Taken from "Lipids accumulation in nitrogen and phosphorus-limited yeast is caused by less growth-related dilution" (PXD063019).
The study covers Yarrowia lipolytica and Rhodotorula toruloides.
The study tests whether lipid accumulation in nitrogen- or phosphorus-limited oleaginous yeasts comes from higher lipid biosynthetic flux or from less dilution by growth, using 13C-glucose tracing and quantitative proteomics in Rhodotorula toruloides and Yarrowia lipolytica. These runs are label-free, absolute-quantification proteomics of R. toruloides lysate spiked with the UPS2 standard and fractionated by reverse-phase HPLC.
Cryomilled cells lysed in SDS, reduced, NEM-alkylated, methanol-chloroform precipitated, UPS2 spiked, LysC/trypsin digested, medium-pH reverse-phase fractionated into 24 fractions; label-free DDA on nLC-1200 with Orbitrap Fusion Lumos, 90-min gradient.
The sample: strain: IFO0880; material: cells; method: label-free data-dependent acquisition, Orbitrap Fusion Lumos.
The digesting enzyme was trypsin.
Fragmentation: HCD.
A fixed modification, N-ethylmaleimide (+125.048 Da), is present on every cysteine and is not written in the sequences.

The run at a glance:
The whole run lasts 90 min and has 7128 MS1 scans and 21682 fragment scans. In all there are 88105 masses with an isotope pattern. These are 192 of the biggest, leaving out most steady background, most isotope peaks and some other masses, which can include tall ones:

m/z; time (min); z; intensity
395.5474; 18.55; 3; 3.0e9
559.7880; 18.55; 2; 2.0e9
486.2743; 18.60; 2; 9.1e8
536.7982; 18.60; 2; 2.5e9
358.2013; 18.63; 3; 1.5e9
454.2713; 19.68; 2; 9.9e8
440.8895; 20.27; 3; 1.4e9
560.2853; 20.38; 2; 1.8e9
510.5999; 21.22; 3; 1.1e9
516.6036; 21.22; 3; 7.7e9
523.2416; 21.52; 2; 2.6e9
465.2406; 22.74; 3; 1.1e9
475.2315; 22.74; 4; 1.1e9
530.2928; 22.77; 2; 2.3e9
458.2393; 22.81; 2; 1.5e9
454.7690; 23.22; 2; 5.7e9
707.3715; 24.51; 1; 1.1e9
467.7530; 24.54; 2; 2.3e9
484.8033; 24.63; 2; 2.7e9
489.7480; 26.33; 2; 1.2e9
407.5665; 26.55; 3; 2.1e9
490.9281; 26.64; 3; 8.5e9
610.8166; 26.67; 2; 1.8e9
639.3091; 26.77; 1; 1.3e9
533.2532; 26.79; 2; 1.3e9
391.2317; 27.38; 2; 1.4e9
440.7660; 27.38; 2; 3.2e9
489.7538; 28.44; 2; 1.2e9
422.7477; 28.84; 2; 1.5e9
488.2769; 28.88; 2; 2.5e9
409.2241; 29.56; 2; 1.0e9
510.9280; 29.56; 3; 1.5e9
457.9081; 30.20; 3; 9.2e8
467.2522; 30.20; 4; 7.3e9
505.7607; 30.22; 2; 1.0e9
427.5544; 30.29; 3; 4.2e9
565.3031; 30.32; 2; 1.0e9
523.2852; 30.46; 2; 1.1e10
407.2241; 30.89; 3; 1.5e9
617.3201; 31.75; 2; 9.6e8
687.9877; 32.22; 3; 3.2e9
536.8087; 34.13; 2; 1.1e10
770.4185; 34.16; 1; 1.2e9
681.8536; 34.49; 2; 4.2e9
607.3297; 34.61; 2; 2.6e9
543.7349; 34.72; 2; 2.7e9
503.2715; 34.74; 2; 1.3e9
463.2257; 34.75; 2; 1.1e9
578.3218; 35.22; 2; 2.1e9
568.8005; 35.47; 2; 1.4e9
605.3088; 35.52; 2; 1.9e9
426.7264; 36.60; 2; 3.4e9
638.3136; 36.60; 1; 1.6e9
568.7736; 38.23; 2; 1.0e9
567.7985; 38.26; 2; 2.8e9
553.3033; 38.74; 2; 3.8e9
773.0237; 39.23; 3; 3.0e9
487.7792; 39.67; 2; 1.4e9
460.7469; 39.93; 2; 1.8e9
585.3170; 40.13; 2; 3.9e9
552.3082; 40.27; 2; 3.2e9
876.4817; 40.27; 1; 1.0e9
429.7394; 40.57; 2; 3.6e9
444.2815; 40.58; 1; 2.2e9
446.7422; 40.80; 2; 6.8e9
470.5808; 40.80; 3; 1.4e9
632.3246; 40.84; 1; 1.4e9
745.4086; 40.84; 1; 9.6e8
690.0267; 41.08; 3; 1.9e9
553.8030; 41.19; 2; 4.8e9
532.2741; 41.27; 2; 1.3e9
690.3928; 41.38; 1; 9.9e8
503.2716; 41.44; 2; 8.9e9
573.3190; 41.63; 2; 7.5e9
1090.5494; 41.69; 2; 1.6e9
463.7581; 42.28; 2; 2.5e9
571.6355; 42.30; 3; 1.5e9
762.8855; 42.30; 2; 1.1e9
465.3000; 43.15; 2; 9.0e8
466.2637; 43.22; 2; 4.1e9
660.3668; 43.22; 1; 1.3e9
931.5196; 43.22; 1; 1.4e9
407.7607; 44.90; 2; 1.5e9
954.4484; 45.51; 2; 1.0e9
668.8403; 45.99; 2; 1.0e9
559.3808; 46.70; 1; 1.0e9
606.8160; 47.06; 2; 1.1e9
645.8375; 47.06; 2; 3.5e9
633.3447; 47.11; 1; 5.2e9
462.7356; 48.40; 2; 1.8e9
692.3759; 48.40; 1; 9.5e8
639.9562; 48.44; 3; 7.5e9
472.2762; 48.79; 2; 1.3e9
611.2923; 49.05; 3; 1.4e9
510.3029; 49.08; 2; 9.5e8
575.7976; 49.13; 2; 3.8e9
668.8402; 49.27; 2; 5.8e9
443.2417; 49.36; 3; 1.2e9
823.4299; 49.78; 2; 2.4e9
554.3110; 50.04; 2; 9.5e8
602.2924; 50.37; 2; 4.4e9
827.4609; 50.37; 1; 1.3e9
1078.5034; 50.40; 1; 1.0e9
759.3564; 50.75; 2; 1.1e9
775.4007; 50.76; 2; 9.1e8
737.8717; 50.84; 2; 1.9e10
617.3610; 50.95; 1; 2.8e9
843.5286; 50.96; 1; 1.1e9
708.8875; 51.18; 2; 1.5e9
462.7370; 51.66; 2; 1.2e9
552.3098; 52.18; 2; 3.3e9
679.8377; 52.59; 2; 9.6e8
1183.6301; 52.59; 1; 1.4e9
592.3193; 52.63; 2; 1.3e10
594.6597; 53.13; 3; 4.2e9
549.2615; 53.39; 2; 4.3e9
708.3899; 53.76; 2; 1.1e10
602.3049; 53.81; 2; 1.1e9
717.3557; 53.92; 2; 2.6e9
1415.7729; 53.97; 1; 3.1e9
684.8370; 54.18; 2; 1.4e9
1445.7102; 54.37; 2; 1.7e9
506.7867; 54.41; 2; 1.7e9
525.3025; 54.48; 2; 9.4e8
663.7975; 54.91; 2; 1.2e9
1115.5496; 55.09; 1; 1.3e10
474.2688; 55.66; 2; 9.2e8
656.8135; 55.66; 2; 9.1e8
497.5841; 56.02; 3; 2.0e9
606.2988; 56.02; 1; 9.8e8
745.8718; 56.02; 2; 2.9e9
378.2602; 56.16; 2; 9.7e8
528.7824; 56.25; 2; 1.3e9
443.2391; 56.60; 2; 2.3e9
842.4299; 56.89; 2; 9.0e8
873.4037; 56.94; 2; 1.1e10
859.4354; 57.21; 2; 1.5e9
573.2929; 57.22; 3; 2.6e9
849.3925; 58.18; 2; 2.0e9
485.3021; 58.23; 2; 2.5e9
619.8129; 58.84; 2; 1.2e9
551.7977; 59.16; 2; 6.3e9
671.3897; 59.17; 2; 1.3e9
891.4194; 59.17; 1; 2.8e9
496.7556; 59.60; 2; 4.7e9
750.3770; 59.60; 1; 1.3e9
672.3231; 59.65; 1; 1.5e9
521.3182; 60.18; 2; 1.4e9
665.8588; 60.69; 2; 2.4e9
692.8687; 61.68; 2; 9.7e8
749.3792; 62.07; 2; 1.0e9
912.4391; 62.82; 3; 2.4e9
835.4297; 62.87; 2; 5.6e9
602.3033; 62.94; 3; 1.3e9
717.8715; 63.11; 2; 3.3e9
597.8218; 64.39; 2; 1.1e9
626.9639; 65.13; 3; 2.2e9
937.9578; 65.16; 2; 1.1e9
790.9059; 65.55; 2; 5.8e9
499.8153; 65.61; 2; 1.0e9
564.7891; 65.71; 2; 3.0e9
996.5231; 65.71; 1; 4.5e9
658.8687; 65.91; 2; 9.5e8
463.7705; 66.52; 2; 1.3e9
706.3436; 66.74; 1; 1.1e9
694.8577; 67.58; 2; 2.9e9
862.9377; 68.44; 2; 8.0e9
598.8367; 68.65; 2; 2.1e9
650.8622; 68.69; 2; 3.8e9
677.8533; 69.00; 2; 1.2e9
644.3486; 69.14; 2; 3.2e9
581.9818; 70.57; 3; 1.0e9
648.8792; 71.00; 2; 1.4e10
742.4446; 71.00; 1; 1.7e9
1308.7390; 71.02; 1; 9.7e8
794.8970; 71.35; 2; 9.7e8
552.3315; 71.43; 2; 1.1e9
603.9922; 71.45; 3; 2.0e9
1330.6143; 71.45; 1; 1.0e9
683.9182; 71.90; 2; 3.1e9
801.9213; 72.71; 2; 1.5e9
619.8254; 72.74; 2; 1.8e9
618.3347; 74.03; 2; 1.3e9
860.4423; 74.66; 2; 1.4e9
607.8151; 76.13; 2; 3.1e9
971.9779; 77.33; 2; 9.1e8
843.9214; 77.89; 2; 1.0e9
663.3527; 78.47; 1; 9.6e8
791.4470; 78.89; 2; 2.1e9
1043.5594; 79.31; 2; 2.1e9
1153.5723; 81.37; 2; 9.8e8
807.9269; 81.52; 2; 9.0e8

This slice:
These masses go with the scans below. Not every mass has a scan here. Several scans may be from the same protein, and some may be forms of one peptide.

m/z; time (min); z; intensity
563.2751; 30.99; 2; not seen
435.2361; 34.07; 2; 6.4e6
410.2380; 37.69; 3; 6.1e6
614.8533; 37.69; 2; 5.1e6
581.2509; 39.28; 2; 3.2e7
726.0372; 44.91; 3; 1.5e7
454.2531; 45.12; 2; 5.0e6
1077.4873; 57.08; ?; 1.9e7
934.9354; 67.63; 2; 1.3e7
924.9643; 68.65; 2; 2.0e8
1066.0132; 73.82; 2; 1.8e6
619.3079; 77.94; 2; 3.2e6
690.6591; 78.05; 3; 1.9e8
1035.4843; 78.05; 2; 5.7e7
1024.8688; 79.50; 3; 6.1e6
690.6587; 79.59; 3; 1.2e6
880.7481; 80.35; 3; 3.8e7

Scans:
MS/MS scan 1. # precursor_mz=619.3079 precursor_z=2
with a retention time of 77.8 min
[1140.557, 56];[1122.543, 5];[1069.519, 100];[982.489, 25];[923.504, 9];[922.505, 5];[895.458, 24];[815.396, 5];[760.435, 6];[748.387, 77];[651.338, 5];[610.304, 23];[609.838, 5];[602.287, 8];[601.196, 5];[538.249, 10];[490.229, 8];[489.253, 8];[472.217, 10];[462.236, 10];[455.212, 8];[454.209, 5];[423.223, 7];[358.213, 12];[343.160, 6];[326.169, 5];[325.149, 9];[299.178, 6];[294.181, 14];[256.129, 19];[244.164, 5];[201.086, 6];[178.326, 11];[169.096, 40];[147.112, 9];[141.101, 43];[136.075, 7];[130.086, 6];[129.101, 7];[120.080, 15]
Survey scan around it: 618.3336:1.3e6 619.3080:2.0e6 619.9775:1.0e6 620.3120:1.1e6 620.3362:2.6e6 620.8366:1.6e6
Marked peaks: 147.112 y1 +K | 294.181 y2 +F | 423.223 y3 +E | 538.249 y4 +D | 651.338 y5 +L | 326.169 y5^2 | 748.387 y6 +P | 895.458 y7 +F | 982.489 y8 +S | 1069.519 y9 +S | 1140.557 y10 +A | 169.096 b2 +PA | 256.129 b3 +S | 343.160 b4 +S | 490.229 b5 +F | 815.396 b8 +PLD | 129.101 y1-H2O | 130.086 y1-NH3 | 1122.543 y10-H2O | 325.149 b4-H2O | 472.217 b5-H2O | 141.101 a2 | 462.236 a5 | 610.304 parent-H2O^2 | 358.213 int(FPL) | 455.212 int(PLDE) | 120.080 Imm-F
Candidate: PASSFPLDEFK
Estimated probability: 99%
From: BY PROTMAP: gi|472582181|gb|EMS19877.1| elongation factor 1-gamma [Rhodosporidium toruloides NP11] gi|647399716|emb|CDR44662.1| RHTO0S09e07470g1_1 [Rhodosporidium toruloides] (FGENESH: predicted gene_11.39, A0A0K3CLU9)

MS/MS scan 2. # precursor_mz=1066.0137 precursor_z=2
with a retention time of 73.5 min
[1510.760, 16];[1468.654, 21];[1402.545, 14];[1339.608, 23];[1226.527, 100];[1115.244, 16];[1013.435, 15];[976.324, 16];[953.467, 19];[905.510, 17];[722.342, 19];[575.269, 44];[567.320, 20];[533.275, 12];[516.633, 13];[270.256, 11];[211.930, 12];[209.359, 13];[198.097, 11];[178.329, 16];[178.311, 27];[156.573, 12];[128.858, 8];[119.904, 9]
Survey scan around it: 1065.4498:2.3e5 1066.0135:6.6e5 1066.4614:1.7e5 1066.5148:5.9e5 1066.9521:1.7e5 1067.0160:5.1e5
Marked peaks: 575.269 y5 | 722.342 y6 +F | 1226.527 y10 | 1339.608 y11 +I | 1468.654 y12 +E | 953.467 y16^2 | 905.510 b9 | 533.275 b6-NH3 | 567.320 int(PLNLE)
Candidate: GPAPLNLEIPEYDFPEDSK
Estimated probability: 90%
From: Cytochrome b-c1 complex subunit Rieske, mitochondrial (FGENESH: predicted gene_4.93, A0A0K3CGZ5)

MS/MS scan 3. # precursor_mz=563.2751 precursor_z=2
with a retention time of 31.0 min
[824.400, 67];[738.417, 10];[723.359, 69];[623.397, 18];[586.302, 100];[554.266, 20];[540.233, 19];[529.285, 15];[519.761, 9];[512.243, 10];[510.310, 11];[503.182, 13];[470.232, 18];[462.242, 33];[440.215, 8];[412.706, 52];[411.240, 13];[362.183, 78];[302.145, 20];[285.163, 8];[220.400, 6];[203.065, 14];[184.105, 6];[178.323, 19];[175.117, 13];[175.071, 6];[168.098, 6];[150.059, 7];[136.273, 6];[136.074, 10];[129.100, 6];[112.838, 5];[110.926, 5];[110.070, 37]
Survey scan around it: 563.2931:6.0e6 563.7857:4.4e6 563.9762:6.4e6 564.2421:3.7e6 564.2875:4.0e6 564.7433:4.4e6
Marked peaks: 302.145 y2 +PW | 529.285 y4 +AR | 586.302 y5 +G | 723.359 y6 +H | 362.183 y6^2 | 462.242 y8^2 +VT | 519.761 y9^2 +D | 203.065 b2 +SD | 540.233 b5 +VTH | 824.400 b8 +GAR | 412.706 b8^2 | 175.071 a2 | 512.243 a5 | 554.266 parent-H2O^2 | 285.163 int(GAR) | 110.070 Imm-H
Candidate: SDVTHGARPW
Estimated probability: 99%
From: BY PROTMAP: gi|472584259|gb|EMS21865.1| arylalkylamine N-acetyltransferase [Rhodosporidium toruloides NP11] gi|647394415|emb|CDR35644.1| RHTO0S01e03950g1_1 [Rhodosporidium toruloides] (FGENESH: predicted gene_10.183, A0A0K3CM13)

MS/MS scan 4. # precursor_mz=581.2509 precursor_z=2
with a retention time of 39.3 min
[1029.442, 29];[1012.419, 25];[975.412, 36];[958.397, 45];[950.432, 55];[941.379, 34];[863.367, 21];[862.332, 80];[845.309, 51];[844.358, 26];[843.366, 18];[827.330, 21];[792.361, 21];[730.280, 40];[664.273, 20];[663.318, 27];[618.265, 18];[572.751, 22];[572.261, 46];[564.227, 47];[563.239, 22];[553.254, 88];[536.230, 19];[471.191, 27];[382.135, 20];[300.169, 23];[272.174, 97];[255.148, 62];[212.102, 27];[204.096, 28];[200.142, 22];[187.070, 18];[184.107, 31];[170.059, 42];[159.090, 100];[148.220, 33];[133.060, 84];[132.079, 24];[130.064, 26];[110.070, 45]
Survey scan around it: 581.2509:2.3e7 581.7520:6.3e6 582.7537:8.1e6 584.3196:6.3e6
Marked peaks: 133.060 y1 +N | 204.096 y2 +A | 618.265 y5 +HYN | 862.332 y7 +DE | 975.412 y8 +L | 300.169 b2 +WL | 844.358 b6 | 958.397 b7 +N | 1029.442 b8 +A | 187.070 y2-NH3 | 730.280 y6-NH3 | 845.309 y7-NH3 | 941.379 b7-NH3 | 471.191 b7-NH3^2 | 1012.419 b8-NH3 | 272.174 a2 | 382.135 int(DEH) | 110.070 Imm-H | 159.090 Imm-W
Candidate: WLDEHYNAN
Estimated probability: 99%
From: BY PROTMAP: gi|472582181|gb|EMS19877.1| elongation factor 1-gamma [Rhodosporidium toruloides NP11] gi|647399716|emb|CDR44662.1| RHTO0S09e07470g1_1 [Rhodosporidium toruloides] (FGENESH: predicted gene_11.39, A0A0K3CLU9)

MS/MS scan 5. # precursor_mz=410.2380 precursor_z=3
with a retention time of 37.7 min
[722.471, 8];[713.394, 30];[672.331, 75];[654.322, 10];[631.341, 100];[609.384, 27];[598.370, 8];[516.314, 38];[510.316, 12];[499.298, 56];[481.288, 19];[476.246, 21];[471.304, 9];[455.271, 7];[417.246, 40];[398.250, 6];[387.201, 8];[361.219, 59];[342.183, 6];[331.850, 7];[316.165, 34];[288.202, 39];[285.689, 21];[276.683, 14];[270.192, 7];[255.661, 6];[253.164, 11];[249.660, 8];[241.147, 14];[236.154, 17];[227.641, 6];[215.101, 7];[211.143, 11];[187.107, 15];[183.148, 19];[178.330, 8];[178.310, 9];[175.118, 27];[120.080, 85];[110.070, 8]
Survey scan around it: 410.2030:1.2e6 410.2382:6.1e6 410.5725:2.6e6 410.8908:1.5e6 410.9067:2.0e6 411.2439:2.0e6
Marked peaks: 175.118 y1 +R | 288.202 y2 +L | 417.246 y3 +E | 516.314 y4 +V | 631.341 y5 +D | 270.192 b2 +IR | 398.250 b3 +Q | 499.298 b4 +T | 598.370 b5 +V | 713.394 b6 +D | 253.164 b2-NH3 | 481.288 b4-H2O | 241.147 b4-H2O^2 | 471.304 a4 | 187.107 int(VD-CO) | 215.101 int(VD)
Candidate: IRQTVDVELR
Estimated probability: 99%
From: BY PROTMAP: gi|472584969|gb|EMS22544.1| transcription initiation factor TFIIE subunit alpha [Rhodosporidium toruloides NP11] gi|647400895|emb|CDR46750.1| RHTO0S13e00958g1_1 [Rhodosporidium toruloides] (FGENESH: predicted gene_16.97, A0A0K3CRT1)

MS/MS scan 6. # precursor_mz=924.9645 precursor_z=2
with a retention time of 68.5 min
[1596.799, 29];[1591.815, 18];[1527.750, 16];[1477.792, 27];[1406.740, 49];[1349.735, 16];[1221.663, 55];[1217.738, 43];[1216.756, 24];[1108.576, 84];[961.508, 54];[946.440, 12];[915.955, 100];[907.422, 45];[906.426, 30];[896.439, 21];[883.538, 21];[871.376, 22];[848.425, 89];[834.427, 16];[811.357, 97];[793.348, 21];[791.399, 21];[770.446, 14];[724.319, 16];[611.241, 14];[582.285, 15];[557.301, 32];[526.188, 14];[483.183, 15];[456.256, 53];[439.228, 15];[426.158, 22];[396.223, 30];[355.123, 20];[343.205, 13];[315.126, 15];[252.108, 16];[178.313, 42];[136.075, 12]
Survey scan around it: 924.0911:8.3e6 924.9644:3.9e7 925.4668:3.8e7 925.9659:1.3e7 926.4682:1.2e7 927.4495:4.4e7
Marked peaks: 456.256 y4 | 557.301 y5 +T | 791.399 y7 +AY | 848.425 y8 +G | 961.508 y9 +L | 1108.576 y10 +F | 1221.663 y11 +L | 1349.735 y12 +Q | 1406.740 y13 +G | 1477.792 y14 +A | 1591.815 y15 +N | 439.228 y4-NH3 | 355.123 b3-NH3 | 426.158 b4-NH3 | 483.183 b5-NH3 | 611.241 b6-NH3 | 724.319 b7-NH3 | 915.955 parent-H2O^2 | 315.126 int(ENA) | 136.075 Imm-Y
Candidate: QENAGQLFLGAYTPSPR
Estimated probability: 99%
From: BY PROTMAP: gi|472584259|gb|EMS21865.1| arylalkylamine N-acetyltransferase [Rhodosporidium toruloides NP11] gi|647394415|emb|CDR35644.1| RHTO0S01e03950g1_1 [Rhodosporidium toruloides] (FGENESH: predicted gene_10.183, A0A0K3CM13)

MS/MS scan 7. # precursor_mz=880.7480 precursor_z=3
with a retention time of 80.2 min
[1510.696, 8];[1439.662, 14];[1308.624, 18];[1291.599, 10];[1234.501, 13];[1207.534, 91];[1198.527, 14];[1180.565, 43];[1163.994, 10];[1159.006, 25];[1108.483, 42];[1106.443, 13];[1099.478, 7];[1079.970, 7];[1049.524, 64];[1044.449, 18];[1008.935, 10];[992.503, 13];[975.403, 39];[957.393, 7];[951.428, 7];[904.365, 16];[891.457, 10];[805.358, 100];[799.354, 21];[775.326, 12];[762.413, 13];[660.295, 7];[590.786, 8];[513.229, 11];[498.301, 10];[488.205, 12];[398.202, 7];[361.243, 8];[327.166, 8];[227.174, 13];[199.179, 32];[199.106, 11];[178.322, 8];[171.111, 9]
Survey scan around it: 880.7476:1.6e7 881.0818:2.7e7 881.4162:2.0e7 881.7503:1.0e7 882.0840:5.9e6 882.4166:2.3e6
Marked peaks: no ion series assigned
Candidate: unknown

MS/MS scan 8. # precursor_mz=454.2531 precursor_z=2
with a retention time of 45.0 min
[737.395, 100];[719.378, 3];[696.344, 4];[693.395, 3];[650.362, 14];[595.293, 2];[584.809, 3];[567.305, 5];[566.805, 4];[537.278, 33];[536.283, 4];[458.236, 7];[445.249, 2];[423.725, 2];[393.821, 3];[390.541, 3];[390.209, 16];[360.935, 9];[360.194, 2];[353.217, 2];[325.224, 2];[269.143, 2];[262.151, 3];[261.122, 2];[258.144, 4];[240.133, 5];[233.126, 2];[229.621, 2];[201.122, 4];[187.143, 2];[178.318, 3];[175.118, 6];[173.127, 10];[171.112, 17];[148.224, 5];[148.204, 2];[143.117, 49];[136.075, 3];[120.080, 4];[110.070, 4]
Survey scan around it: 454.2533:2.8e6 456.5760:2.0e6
Marked peaks: 175.118 y1 +R | 262.151 y2 +S | 390.209 y3 +Q | 537.278 y4 +F | 269.143 y4^2 | 650.362 y5 +L | 737.395 y6 +S | 171.112 b2 +AV | 258.144 b3 +S | 719.378 y6-H2O | 360.194 y6-H2O^2 | 240.133 b3-H2O | 353.217 b4-H2O | 143.117 a2 | 445.249 parent-H2O^2 | 173.127 int(SL-CO) | 201.122 int(SL) | 120.080 Imm-F
Candidate: AVSLFQSR
Estimated probability: 99%
From: Cytochrome b-c1 complex subunit Rieske, mitochondrial (FGENESH: predicted gene_4.93, A0A0K3CGZ5)

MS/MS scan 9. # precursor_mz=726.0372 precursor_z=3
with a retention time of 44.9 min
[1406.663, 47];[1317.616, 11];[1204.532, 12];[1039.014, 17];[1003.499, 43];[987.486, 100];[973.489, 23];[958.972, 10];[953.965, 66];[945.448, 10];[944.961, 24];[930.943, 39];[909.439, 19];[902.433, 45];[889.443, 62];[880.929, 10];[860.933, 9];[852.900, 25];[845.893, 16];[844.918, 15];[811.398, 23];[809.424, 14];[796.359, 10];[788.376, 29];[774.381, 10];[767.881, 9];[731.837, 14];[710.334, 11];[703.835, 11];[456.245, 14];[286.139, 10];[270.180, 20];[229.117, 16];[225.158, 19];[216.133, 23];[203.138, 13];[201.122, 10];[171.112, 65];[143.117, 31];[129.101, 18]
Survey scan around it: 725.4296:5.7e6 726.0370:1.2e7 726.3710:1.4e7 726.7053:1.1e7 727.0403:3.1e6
Marked peaks: 203.138 y2 +LA | 809.424 y9 | 1406.663 y15 | 703.835 y15^2 | 767.881 y16^2 +K | 811.398 y17^2 +S | 860.933 y18^2 +V | 889.443 y19^2 +G | 953.965 y20^2 +E | 1003.499 y21^2 +V | 1039.014 y22^2 +A | 171.112 b2 +VA | 270.180 b3 +V | 456.245 b5 +EG | 930.943 b20^2 | 987.486 b21^2 +L | 880.929 y19-NH3^2 | 944.961 y20-H2O^2 | 945.448 y20-NH3^2 | 143.117 a2 | 201.122 int(VE-CO) | 216.133 int(SK) | 229.117 int(VE) | 286.139 int(VEG)
Candidate: VAVEGVSKPEAGNEGGAHGNLLA
Estimated probability: 99%
From: COP9 signalosome complex subunit 6 (AAT19DRAFT_8538, A0A2T0AHL8)

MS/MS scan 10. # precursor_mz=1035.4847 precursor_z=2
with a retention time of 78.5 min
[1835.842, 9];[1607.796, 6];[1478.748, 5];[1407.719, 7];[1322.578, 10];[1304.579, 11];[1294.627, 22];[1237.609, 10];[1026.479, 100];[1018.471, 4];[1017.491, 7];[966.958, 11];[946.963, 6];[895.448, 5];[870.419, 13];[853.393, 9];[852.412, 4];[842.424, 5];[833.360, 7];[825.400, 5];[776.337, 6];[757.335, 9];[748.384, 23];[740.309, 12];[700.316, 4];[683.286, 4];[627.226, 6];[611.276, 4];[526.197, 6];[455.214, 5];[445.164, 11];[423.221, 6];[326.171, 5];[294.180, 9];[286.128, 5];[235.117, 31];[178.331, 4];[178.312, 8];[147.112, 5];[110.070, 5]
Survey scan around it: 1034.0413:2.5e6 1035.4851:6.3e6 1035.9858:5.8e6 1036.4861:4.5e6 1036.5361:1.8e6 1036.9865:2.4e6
Compared with scan 1, the neutral mass is about 832.35 Da heavier. Recurring here: that scan's y1, y2, y3, y6 and y7. Moved by the same mass: that scan's b5 to 1322.578 (b12 here).
Marked peaks: 147.112 y1 +K | 294.180 y2 +F | 423.221 y3 +E | 748.384 y6 +PLD | 895.448 y7 +F | 1237.609 y11 | 1294.627 y12 +G | 1407.719 y13 +L | 1478.748 y14 +A | 1607.796 y15 +E | 1835.842 y16 +C | 966.958 y17^2 +P | 235.117 b2 +HP | 776.337 b6 | 833.360 b7 +G | 1322.578 b12 | 445.164 b3-H2O | 1304.579 b12-H2O | 1026.479 parent-H2O^2 | 326.171 int(PLD) | 455.214 int(PLDE) | 526.197 int(PCEA) | 110.070 Imm-H
Candidate: HPCEALGPASSFPLDEFK
Estimated probability: 99%
From: BY PROTMAP: gi|472582181|gb|EMS19877.1| elongation factor 1-gamma [Rhodosporidium toruloides NP11] gi|647399716|emb|CDR44662.1| RHTO0S09e07470g1_1 [Rhodosporidium toruloides] (FGENESH: predicted gene_11.39, A0A0K3CLU9)

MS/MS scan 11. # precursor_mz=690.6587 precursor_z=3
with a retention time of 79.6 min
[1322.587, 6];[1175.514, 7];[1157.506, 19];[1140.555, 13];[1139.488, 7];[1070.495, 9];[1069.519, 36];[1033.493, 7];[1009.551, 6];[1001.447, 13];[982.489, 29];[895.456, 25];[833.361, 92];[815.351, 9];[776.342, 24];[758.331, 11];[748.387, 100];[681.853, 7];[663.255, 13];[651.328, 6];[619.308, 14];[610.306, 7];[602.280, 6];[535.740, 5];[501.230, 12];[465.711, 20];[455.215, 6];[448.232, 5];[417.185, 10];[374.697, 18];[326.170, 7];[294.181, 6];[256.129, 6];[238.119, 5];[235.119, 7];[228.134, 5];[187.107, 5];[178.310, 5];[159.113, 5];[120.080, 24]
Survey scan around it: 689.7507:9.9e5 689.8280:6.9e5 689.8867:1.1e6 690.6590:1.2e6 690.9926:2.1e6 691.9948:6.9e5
Same neutral mass as scan 10, in a different charge state. Recurring here: that scan's b2, b6, b7, b12, y2, y6 and y7.
Marked peaks: 294.181 y2 +FK | 651.328 y5 +LDE | 326.170 y5^2 | 748.387 y6 +P | 374.697 y6^2 | 895.456 y7 +F | 448.232 y7^2 | 982.489 y8 +S | 1069.519 y9 +S | 1140.555 y10 +A | 619.308 y11^2 +P | 235.119 b2 +HP | 663.255 b5 +CEA | 776.342 b6 +L | 833.361 b7 +G | 417.185 b7^2 | 465.711 b8^2 +P | 1001.447 b9 +A | 501.230 b9^2 | 1175.514 b11 +SS | 1322.587 b12 +F | 610.306 y11-H2O^2 | 758.331 b6-H2O | 815.351 b7-H2O | 535.740 b10-H2O^2 | 1157.506 b11-H2O | 238.119 int(PAS-H2O) | 256.129 int(PAS) | 455.215 int(PLDE) | 602.280 int(PLDEF) | 120.080 Imm-F
Candidate: HPCEALGPASSFPLDEFK
Estimated probability: 99%
From: BY PROTMAP: gi|472582181|gb|EMS19877.1| elongation factor 1-gamma [Rhodosporidium toruloides NP11] gi|647399716|emb|CDR44662.1| RHTO0S09e07470g1_1 [Rhodosporidium toruloides] (FGENESH: predicted gene_11.39, A0A0K3CLU9)

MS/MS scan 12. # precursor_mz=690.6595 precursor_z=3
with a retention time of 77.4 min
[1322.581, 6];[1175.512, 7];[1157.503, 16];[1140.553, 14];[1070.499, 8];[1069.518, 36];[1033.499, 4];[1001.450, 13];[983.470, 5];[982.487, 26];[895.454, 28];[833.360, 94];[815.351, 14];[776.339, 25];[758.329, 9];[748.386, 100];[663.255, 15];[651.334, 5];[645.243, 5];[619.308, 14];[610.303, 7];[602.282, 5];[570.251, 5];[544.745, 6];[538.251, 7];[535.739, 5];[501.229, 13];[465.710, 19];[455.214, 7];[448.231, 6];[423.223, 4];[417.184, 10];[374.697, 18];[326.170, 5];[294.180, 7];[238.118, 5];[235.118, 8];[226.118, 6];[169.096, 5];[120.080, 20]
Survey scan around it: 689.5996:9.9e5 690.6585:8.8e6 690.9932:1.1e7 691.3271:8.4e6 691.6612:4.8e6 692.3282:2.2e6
Same neutral mass as scan 10, in a different charge state. The peaks in common include that scan's b2, b6, b7, b12, y2, y3, y6 and y7.
Marked peaks: 294.180 y2 +FK | 423.223 y3 +E | 538.251 y4 +D | 651.334 y5 +L | 326.170 y5^2 | 748.386 y6 +P | 374.697 y6^2 | 895.454 y7 +F | 448.231 y7^2 | 982.487 y8 +S | 1069.518 y9 +S | 1140.553 y10 +A | 619.308 y11^2 +P | 235.118 b2 +HP | 663.255 b5 +CEA | 776.339 b6 +L | 833.360 b7 +G | 417.184 b7^2 | 465.710 b8^2 +P | 1001.450 b9 +A | 501.229 b9^2 | 544.745 b10^2 +S | 1175.512 b11 +S | 1322.581 b12 +F | 610.303 y11-H2O^2 | 645.243 b5-H2O | 758.329 b6-H2O | 815.351 b7-H2O | 535.739 b10-H2O^2 | 1157.503 b11-H2O | 169.096 int(PA) | 226.118 int(GPA) | 455.214 int(PLDE) | 602.282 int(PLDEF) | 120.080 Imm-F
Candidate: HPCEALGPASSFPLDEFK
Estimated probability: 99%
From: BY PROTMAP: gi|472582181|gb|EMS19877.1| elongation factor 1-gamma [Rhodosporidium toruloides NP11] gi|647399716|emb|CDR44662.1| RHTO0S09e07470g1_1 [Rhodosporidium toruloides] (FGENESH: predicted gene_11.39, A0A0K3CLU9)

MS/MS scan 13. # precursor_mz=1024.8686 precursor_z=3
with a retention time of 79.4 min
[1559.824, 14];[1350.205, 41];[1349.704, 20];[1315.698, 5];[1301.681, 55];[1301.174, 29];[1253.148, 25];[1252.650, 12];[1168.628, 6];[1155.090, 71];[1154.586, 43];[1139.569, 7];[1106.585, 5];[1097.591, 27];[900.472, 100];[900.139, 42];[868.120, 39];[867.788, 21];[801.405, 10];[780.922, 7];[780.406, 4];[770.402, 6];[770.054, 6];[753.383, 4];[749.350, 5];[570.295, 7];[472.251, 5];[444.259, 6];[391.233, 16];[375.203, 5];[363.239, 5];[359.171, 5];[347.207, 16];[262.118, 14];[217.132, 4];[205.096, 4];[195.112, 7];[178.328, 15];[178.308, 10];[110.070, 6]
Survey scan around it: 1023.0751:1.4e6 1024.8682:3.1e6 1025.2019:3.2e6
Marked peaks: 1097.591 y11 | 1168.628 y12 +A | 1315.698 y13 +F | 1559.824 y15 +PF | 780.406 y15^2 | 1154.586 y22^2 | 1349.704 y26^2 | 205.096 b2 +FG | 262.118 b3 +G | 375.203 b4 +L | 472.251 b5 +P | 1252.650 b25^2 | 1301.174 b26^2 +P | 347.207 a4 | 444.259 a5 | 391.233 int(PPPV) | 110.070 Imm-H | 1155.090 y22^2 M+1 | 1253.148 b25^2 M+1 | 1301.681 b26^2 M+1 | 1350.205 y26^2 M+1
Candidate: FGGLPPPVPPSTTQHPFFAPATTTGPLSPR
Estimated probability: 90%
From: BY PROTMAP: gi|472585155|gb|EMS22721.1| PSP1 family protein [Rhodosporidium toruloides NP11] gi|647400079|emb|CDR45184.1| RHTO0S10e06326g1_1 [Rhodosporidium toruloides] (FGENESH: predicted gene_6.141, A0A0K3CEL0)

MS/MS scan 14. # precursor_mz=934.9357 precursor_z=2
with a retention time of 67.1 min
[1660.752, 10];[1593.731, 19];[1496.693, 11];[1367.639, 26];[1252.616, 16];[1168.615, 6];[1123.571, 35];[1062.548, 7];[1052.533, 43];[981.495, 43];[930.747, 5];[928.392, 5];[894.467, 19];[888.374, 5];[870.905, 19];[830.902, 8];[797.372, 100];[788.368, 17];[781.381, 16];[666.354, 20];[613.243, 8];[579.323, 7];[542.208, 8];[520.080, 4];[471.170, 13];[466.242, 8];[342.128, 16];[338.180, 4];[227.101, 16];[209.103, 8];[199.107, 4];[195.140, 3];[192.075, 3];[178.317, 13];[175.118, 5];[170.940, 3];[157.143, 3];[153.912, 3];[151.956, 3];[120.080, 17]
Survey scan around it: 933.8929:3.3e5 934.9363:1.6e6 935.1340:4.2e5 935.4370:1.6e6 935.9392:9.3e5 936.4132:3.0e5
Marked peaks: 175.118 y1 +R | 338.180 y2 +Y | 466.242 y3 +Q | 579.323 y4 +L | 666.354 y5 +S | 781.381 y6 +D | 894.467 y7 +L | 981.495 y8 +S | 1052.533 y9 +A | 1123.571 y10 +A | 1252.616 y11 +E | 1367.639 y12 +D | 1496.693 y13 +E | 1593.731 y14 +P | 797.372 y14^2 | 870.905 y15^2 +F | 888.374 b9 | 788.368 y14-H2O^2 | 199.107 int(PE-CO) | 227.101 int(PE) | 342.128 int(PED) | 471.170 int(PEDE) | 542.208 int(PEDEA) | 613.243 int(PEDEAA) | 120.080 Imm-F
Candidate: AGFPEDEAASLDSLQYR
Estimated probability: 99%
From: BY PROTMAP: gi|472584259|gb|EMS21865.1| arylalkylamine N-acetyltransferase [Rhodosporidium toruloides NP11] gi|647394415|emb|CDR35644.1| RHTO0S01e03950g1_1 [Rhodosporidium toruloides] (FGENESH: predicted gene_10.183, A0A0K3CM13)

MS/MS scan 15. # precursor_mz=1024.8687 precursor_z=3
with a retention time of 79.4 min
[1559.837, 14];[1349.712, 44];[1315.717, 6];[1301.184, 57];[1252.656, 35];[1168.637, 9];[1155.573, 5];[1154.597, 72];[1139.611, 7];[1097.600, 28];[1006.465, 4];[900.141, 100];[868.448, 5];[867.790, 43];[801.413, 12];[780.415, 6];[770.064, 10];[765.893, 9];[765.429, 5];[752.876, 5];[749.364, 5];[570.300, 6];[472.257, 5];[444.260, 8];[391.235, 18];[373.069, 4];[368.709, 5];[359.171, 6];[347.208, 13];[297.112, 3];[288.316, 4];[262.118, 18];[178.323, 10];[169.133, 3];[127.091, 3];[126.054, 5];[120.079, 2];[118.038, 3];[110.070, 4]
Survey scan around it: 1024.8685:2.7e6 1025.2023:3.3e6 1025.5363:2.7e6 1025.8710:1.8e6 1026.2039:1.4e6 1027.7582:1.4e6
Same precursor as scan 13 and at about the same time. The peaks in common include scan 13's b26^2, y11, y12, y13, y15, y15^2, y22^2 and y26^2.
Marked peaks: 1097.600 y11 | 1168.637 y12 +A | 1315.717 y13 +F | 1559.837 y15 +PF | 780.415 y15^2 | 1154.597 y22^2 | 1349.712 y26^2 | 262.118 b3 +FGG | 472.257 b5 +LP | 765.429 b8 +PPV | 1252.656 b25^2 | 1301.184 b26^2 +P | 444.260 a5 | 391.235 int(PPPV) | 110.070 Imm-H | 120.079 Imm-F
Candidate: FGGLPPPVPPSTTQHPFFAPATTTGPLSPR
Estimated probability: 90%
From: BY PROTMAP: gi|472585155|gb|EMS22721.1| PSP1 family protein [Rhodosporidium toruloides NP11] gi|647400079|emb|CDR45184.1| RHTO0S10e06326g1_1 [Rhodosporidium toruloides] (FGENESH: predicted gene_6.141, A0A0K3CEL0)

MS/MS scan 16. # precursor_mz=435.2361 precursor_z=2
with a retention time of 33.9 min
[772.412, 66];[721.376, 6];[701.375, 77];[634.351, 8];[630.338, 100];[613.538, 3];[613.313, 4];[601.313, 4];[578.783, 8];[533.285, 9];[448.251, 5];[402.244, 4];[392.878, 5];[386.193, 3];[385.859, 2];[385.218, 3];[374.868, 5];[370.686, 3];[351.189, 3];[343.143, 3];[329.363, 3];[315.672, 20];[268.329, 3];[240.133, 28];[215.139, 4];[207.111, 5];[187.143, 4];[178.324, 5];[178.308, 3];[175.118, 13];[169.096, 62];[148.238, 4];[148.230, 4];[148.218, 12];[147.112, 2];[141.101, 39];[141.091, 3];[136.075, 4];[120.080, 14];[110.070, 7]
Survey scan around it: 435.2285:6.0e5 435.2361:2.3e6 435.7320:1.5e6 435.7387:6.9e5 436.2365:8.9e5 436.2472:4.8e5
Marked peaks: 175.118 y1 +R | 402.244 y3 +NL | 533.285 y4 +M | 630.338 y5 +P | 315.672 y5^2 | 701.375 y6 +A | 351.189 y6^2 | 772.412 y7 +A | 169.096 b2 +PA | 240.133 b3 +A | 385.218 y3-NH3 | 613.313 y5-NH3 | 141.101 a2 | 343.143 int(PMN)
Candidate: PAAPMNLR
Estimated probability: 99%
From: BY PROTMAP: gi|472585155|gb|EMS22721.1| PSP1 family protein [Rhodosporidium toruloides NP11] gi|647400079|emb|CDR45184.1| RHTO0S10e06326g1_1 [Rhodosporidium toruloides] (FGENESH: predicted gene_6.141, A0A0K3CEL0)

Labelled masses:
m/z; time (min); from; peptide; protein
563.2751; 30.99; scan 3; SDVTHGARPW; BY PROTMAP: gi|472584259|gb|EMS21865.1| arylalkylamine N-acetyltransferase [Rhodosporidium toruloides NP11] gi|647394415|emb|CDR35644.1| RHTO0S01e03950g1_1 [Rhodosporidium toruloides] (A0A0K3CM13)
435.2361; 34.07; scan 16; PAAPMNLR; BY PROTMAP: gi|472585155|gb|EMS22721.1| PSP1 family protein [Rhodosporidium toruloides NP11] gi|647400079|emb|CDR45184.1| RHTO0S10e06326g1_1 [Rhodosporidium toruloides] (A0A0K3CEL0)
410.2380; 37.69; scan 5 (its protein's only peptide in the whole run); IRQTVDVELR; BY PROTMAP: gi|472584969|gb|EMS22544.1| transcription initiation factor TFIIE subunit alpha [Rhodosporidium toruloides NP11] gi|647400895|emb|CDR46750.1| RHTO0S13e00958g1_1 [Rhodosporidium toruloides] (A0A0K3CRT1) (rests on one peptide)
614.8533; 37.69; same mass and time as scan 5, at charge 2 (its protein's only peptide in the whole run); IRQTVDVELR; BY PROTMAP: gi|472584969|gb|EMS22544.1| transcription initiation factor TFIIE subunit alpha [Rhodosporidium toruloides NP11] gi|647400895|emb|CDR46750.1| RHTO0S13e00958g1_1 [Rhodosporidium toruloides] (A0A0K3CRT1) (rests on one peptide)
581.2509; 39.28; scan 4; WLDEHYNAN; BY PROTMAP: gi|472582181|gb|EMS19877.1| elongation factor 1-gamma [Rhodosporidium toruloides NP11] gi|647399716|emb|CDR44662.1| RHTO0S09e07470g1_1 [Rhodosporidium toruloides] (A0A0K3CLU9)
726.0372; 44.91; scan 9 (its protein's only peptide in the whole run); VAVEGVSKPEAGNEGGAHGNLLA; COP9 signalosome complex subunit 6 (A0A2T0AHL8) (rests on one peptide)
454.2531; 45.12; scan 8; AVSLFQSR; Cytochrome b-c1 complex subunit Rieske, mitochondrial (A0A0K3CGZ5)
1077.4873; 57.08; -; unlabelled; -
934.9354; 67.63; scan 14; AGFPEDEAASLDSLQYR; BY PROTMAP: gi|472584259|gb|EMS21865.1| arylalkylamine N-acetyltransferase [Rhodosporidium toruloides NP11] gi|647394415|emb|CDR35644.1| RHTO0S01e03950g1_1 [Rhodosporidium toruloides] (A0A0K3CM13)
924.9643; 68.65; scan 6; QENAGQLFLGAYTPSPR; BY PROTMAP: gi|472584259|gb|EMS21865.1| arylalkylamine N-acetyltransferase [Rhodosporidium toruloides NP11] gi|647394415|emb|CDR35644.1| RHTO0S01e03950g1_1 [Rhodosporidium toruloides] (A0A0K3CM13)
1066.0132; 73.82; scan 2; GPAPLNLEIPEYDFPEDSK; Cytochrome b-c1 complex subunit Rieske, mitochondrial (A0A0K3CGZ5)
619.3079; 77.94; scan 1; PASSFPLDEFK; BY PROTMAP: gi|472582181|gb|EMS19877.1| elongation factor 1-gamma [Rhodosporidium toruloides NP11] gi|647399716|emb|CDR44662.1| RHTO0S09e07470g1_1 [Rhodosporidium toruloides] (A0A0K3CLU9)
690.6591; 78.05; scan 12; HPCEALGPASSFPLDEFK; BY PROTMAP: gi|472582181|gb|EMS19877.1| elongation factor 1-gamma [Rhodosporidium toruloides NP11] gi|647399716|emb|CDR44662.1| RHTO0S09e07470g1_1 [Rhodosporidium toruloides] (A0A0K3CLU9)
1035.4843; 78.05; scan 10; HPCEALGPASSFPLDEFK; BY PROTMAP: gi|472582181|gb|EMS19877.1| elongation factor 1-gamma [Rhodosporidium toruloides NP11] gi|647399716|emb|CDR44662.1| RHTO0S09e07470g1_1 [Rhodosporidium toruloides] (A0A0K3CLU9)
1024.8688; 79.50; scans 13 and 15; FGGLPPPVPPSTTQHPFFAPATTTGPLSPR; BY PROTMAP: gi|472585155|gb|EMS22721.1| PSP1 family protein [Rhodosporidium toruloides NP11] gi|647400079|emb|CDR45184.1| RHTO0S10e06326g1_1 [Rhodosporidium toruloides] (A0A0K3CEL0)
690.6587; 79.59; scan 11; HPCEALGPASSFPLDEFK; BY PROTMAP: gi|472582181|gb|EMS19877.1| elongation factor 1-gamma [Rhodosporidium toruloides NP11] gi|647399716|emb|CDR44662.1| RHTO0S09e07470g1_1 [Rhodosporidium toruloides] (A0A0K3CLU9)
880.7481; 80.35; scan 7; unlabelled; -

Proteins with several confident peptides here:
- Scans 1, 4, 10, 11 and 12: 3 peptides of BY PROTMAP: gi|472582181|gb|EMS19877.1| elongation factor 1-gamma [Rhodosporidium toruloides NP11] gi|647399716|emb|CDR44662.1| RHTO0S09e07470g1_1 [Rhodosporidium toruloides] (FGENESH: predicted gene_11.39, A0A0K3CLU9). These scans cover residues 257-274 and 288-296 of its 410 residues.
- Scans 2 and 8: 2 peptides of Cytochrome b-c1 complex subunit Rieske, mitochondrial (FGENESH: predicted gene_4.93, A0A0K3CGZ5). These scans cover residues 77-84 and 256-274 of its 278 residues.
- Scans 3, 6 and 14: 3 peptides of BY PROTMAP: gi|472584259|gb|EMS21865.1| arylalkylamine N-acetyltransferase [Rhodosporidium toruloides NP11] gi|647394415|emb|CDR35644.1| RHTO0S01e03950g1_1 [Rhodosporidium toruloides] (FGENESH: predicted gene_10.183, A0A0K3CM13). These scans cover residues 22-55 and 146-155 of its 356 residues.
- Scans 13, 15 and 16: 2 peptides of BY PROTMAP: gi|472585155|gb|EMS22721.1| PSP1 family protein [Rhodosporidium toruloides NP11] gi|647400079|emb|CDR45184.1| RHTO0S10e06326g1_1 [Rhodosporidium toruloides] (FGENESH: predicted gene_6.141, A0A0K3CEL0). These scans cover residues 260-267 and 744-773 of its 1080 residues.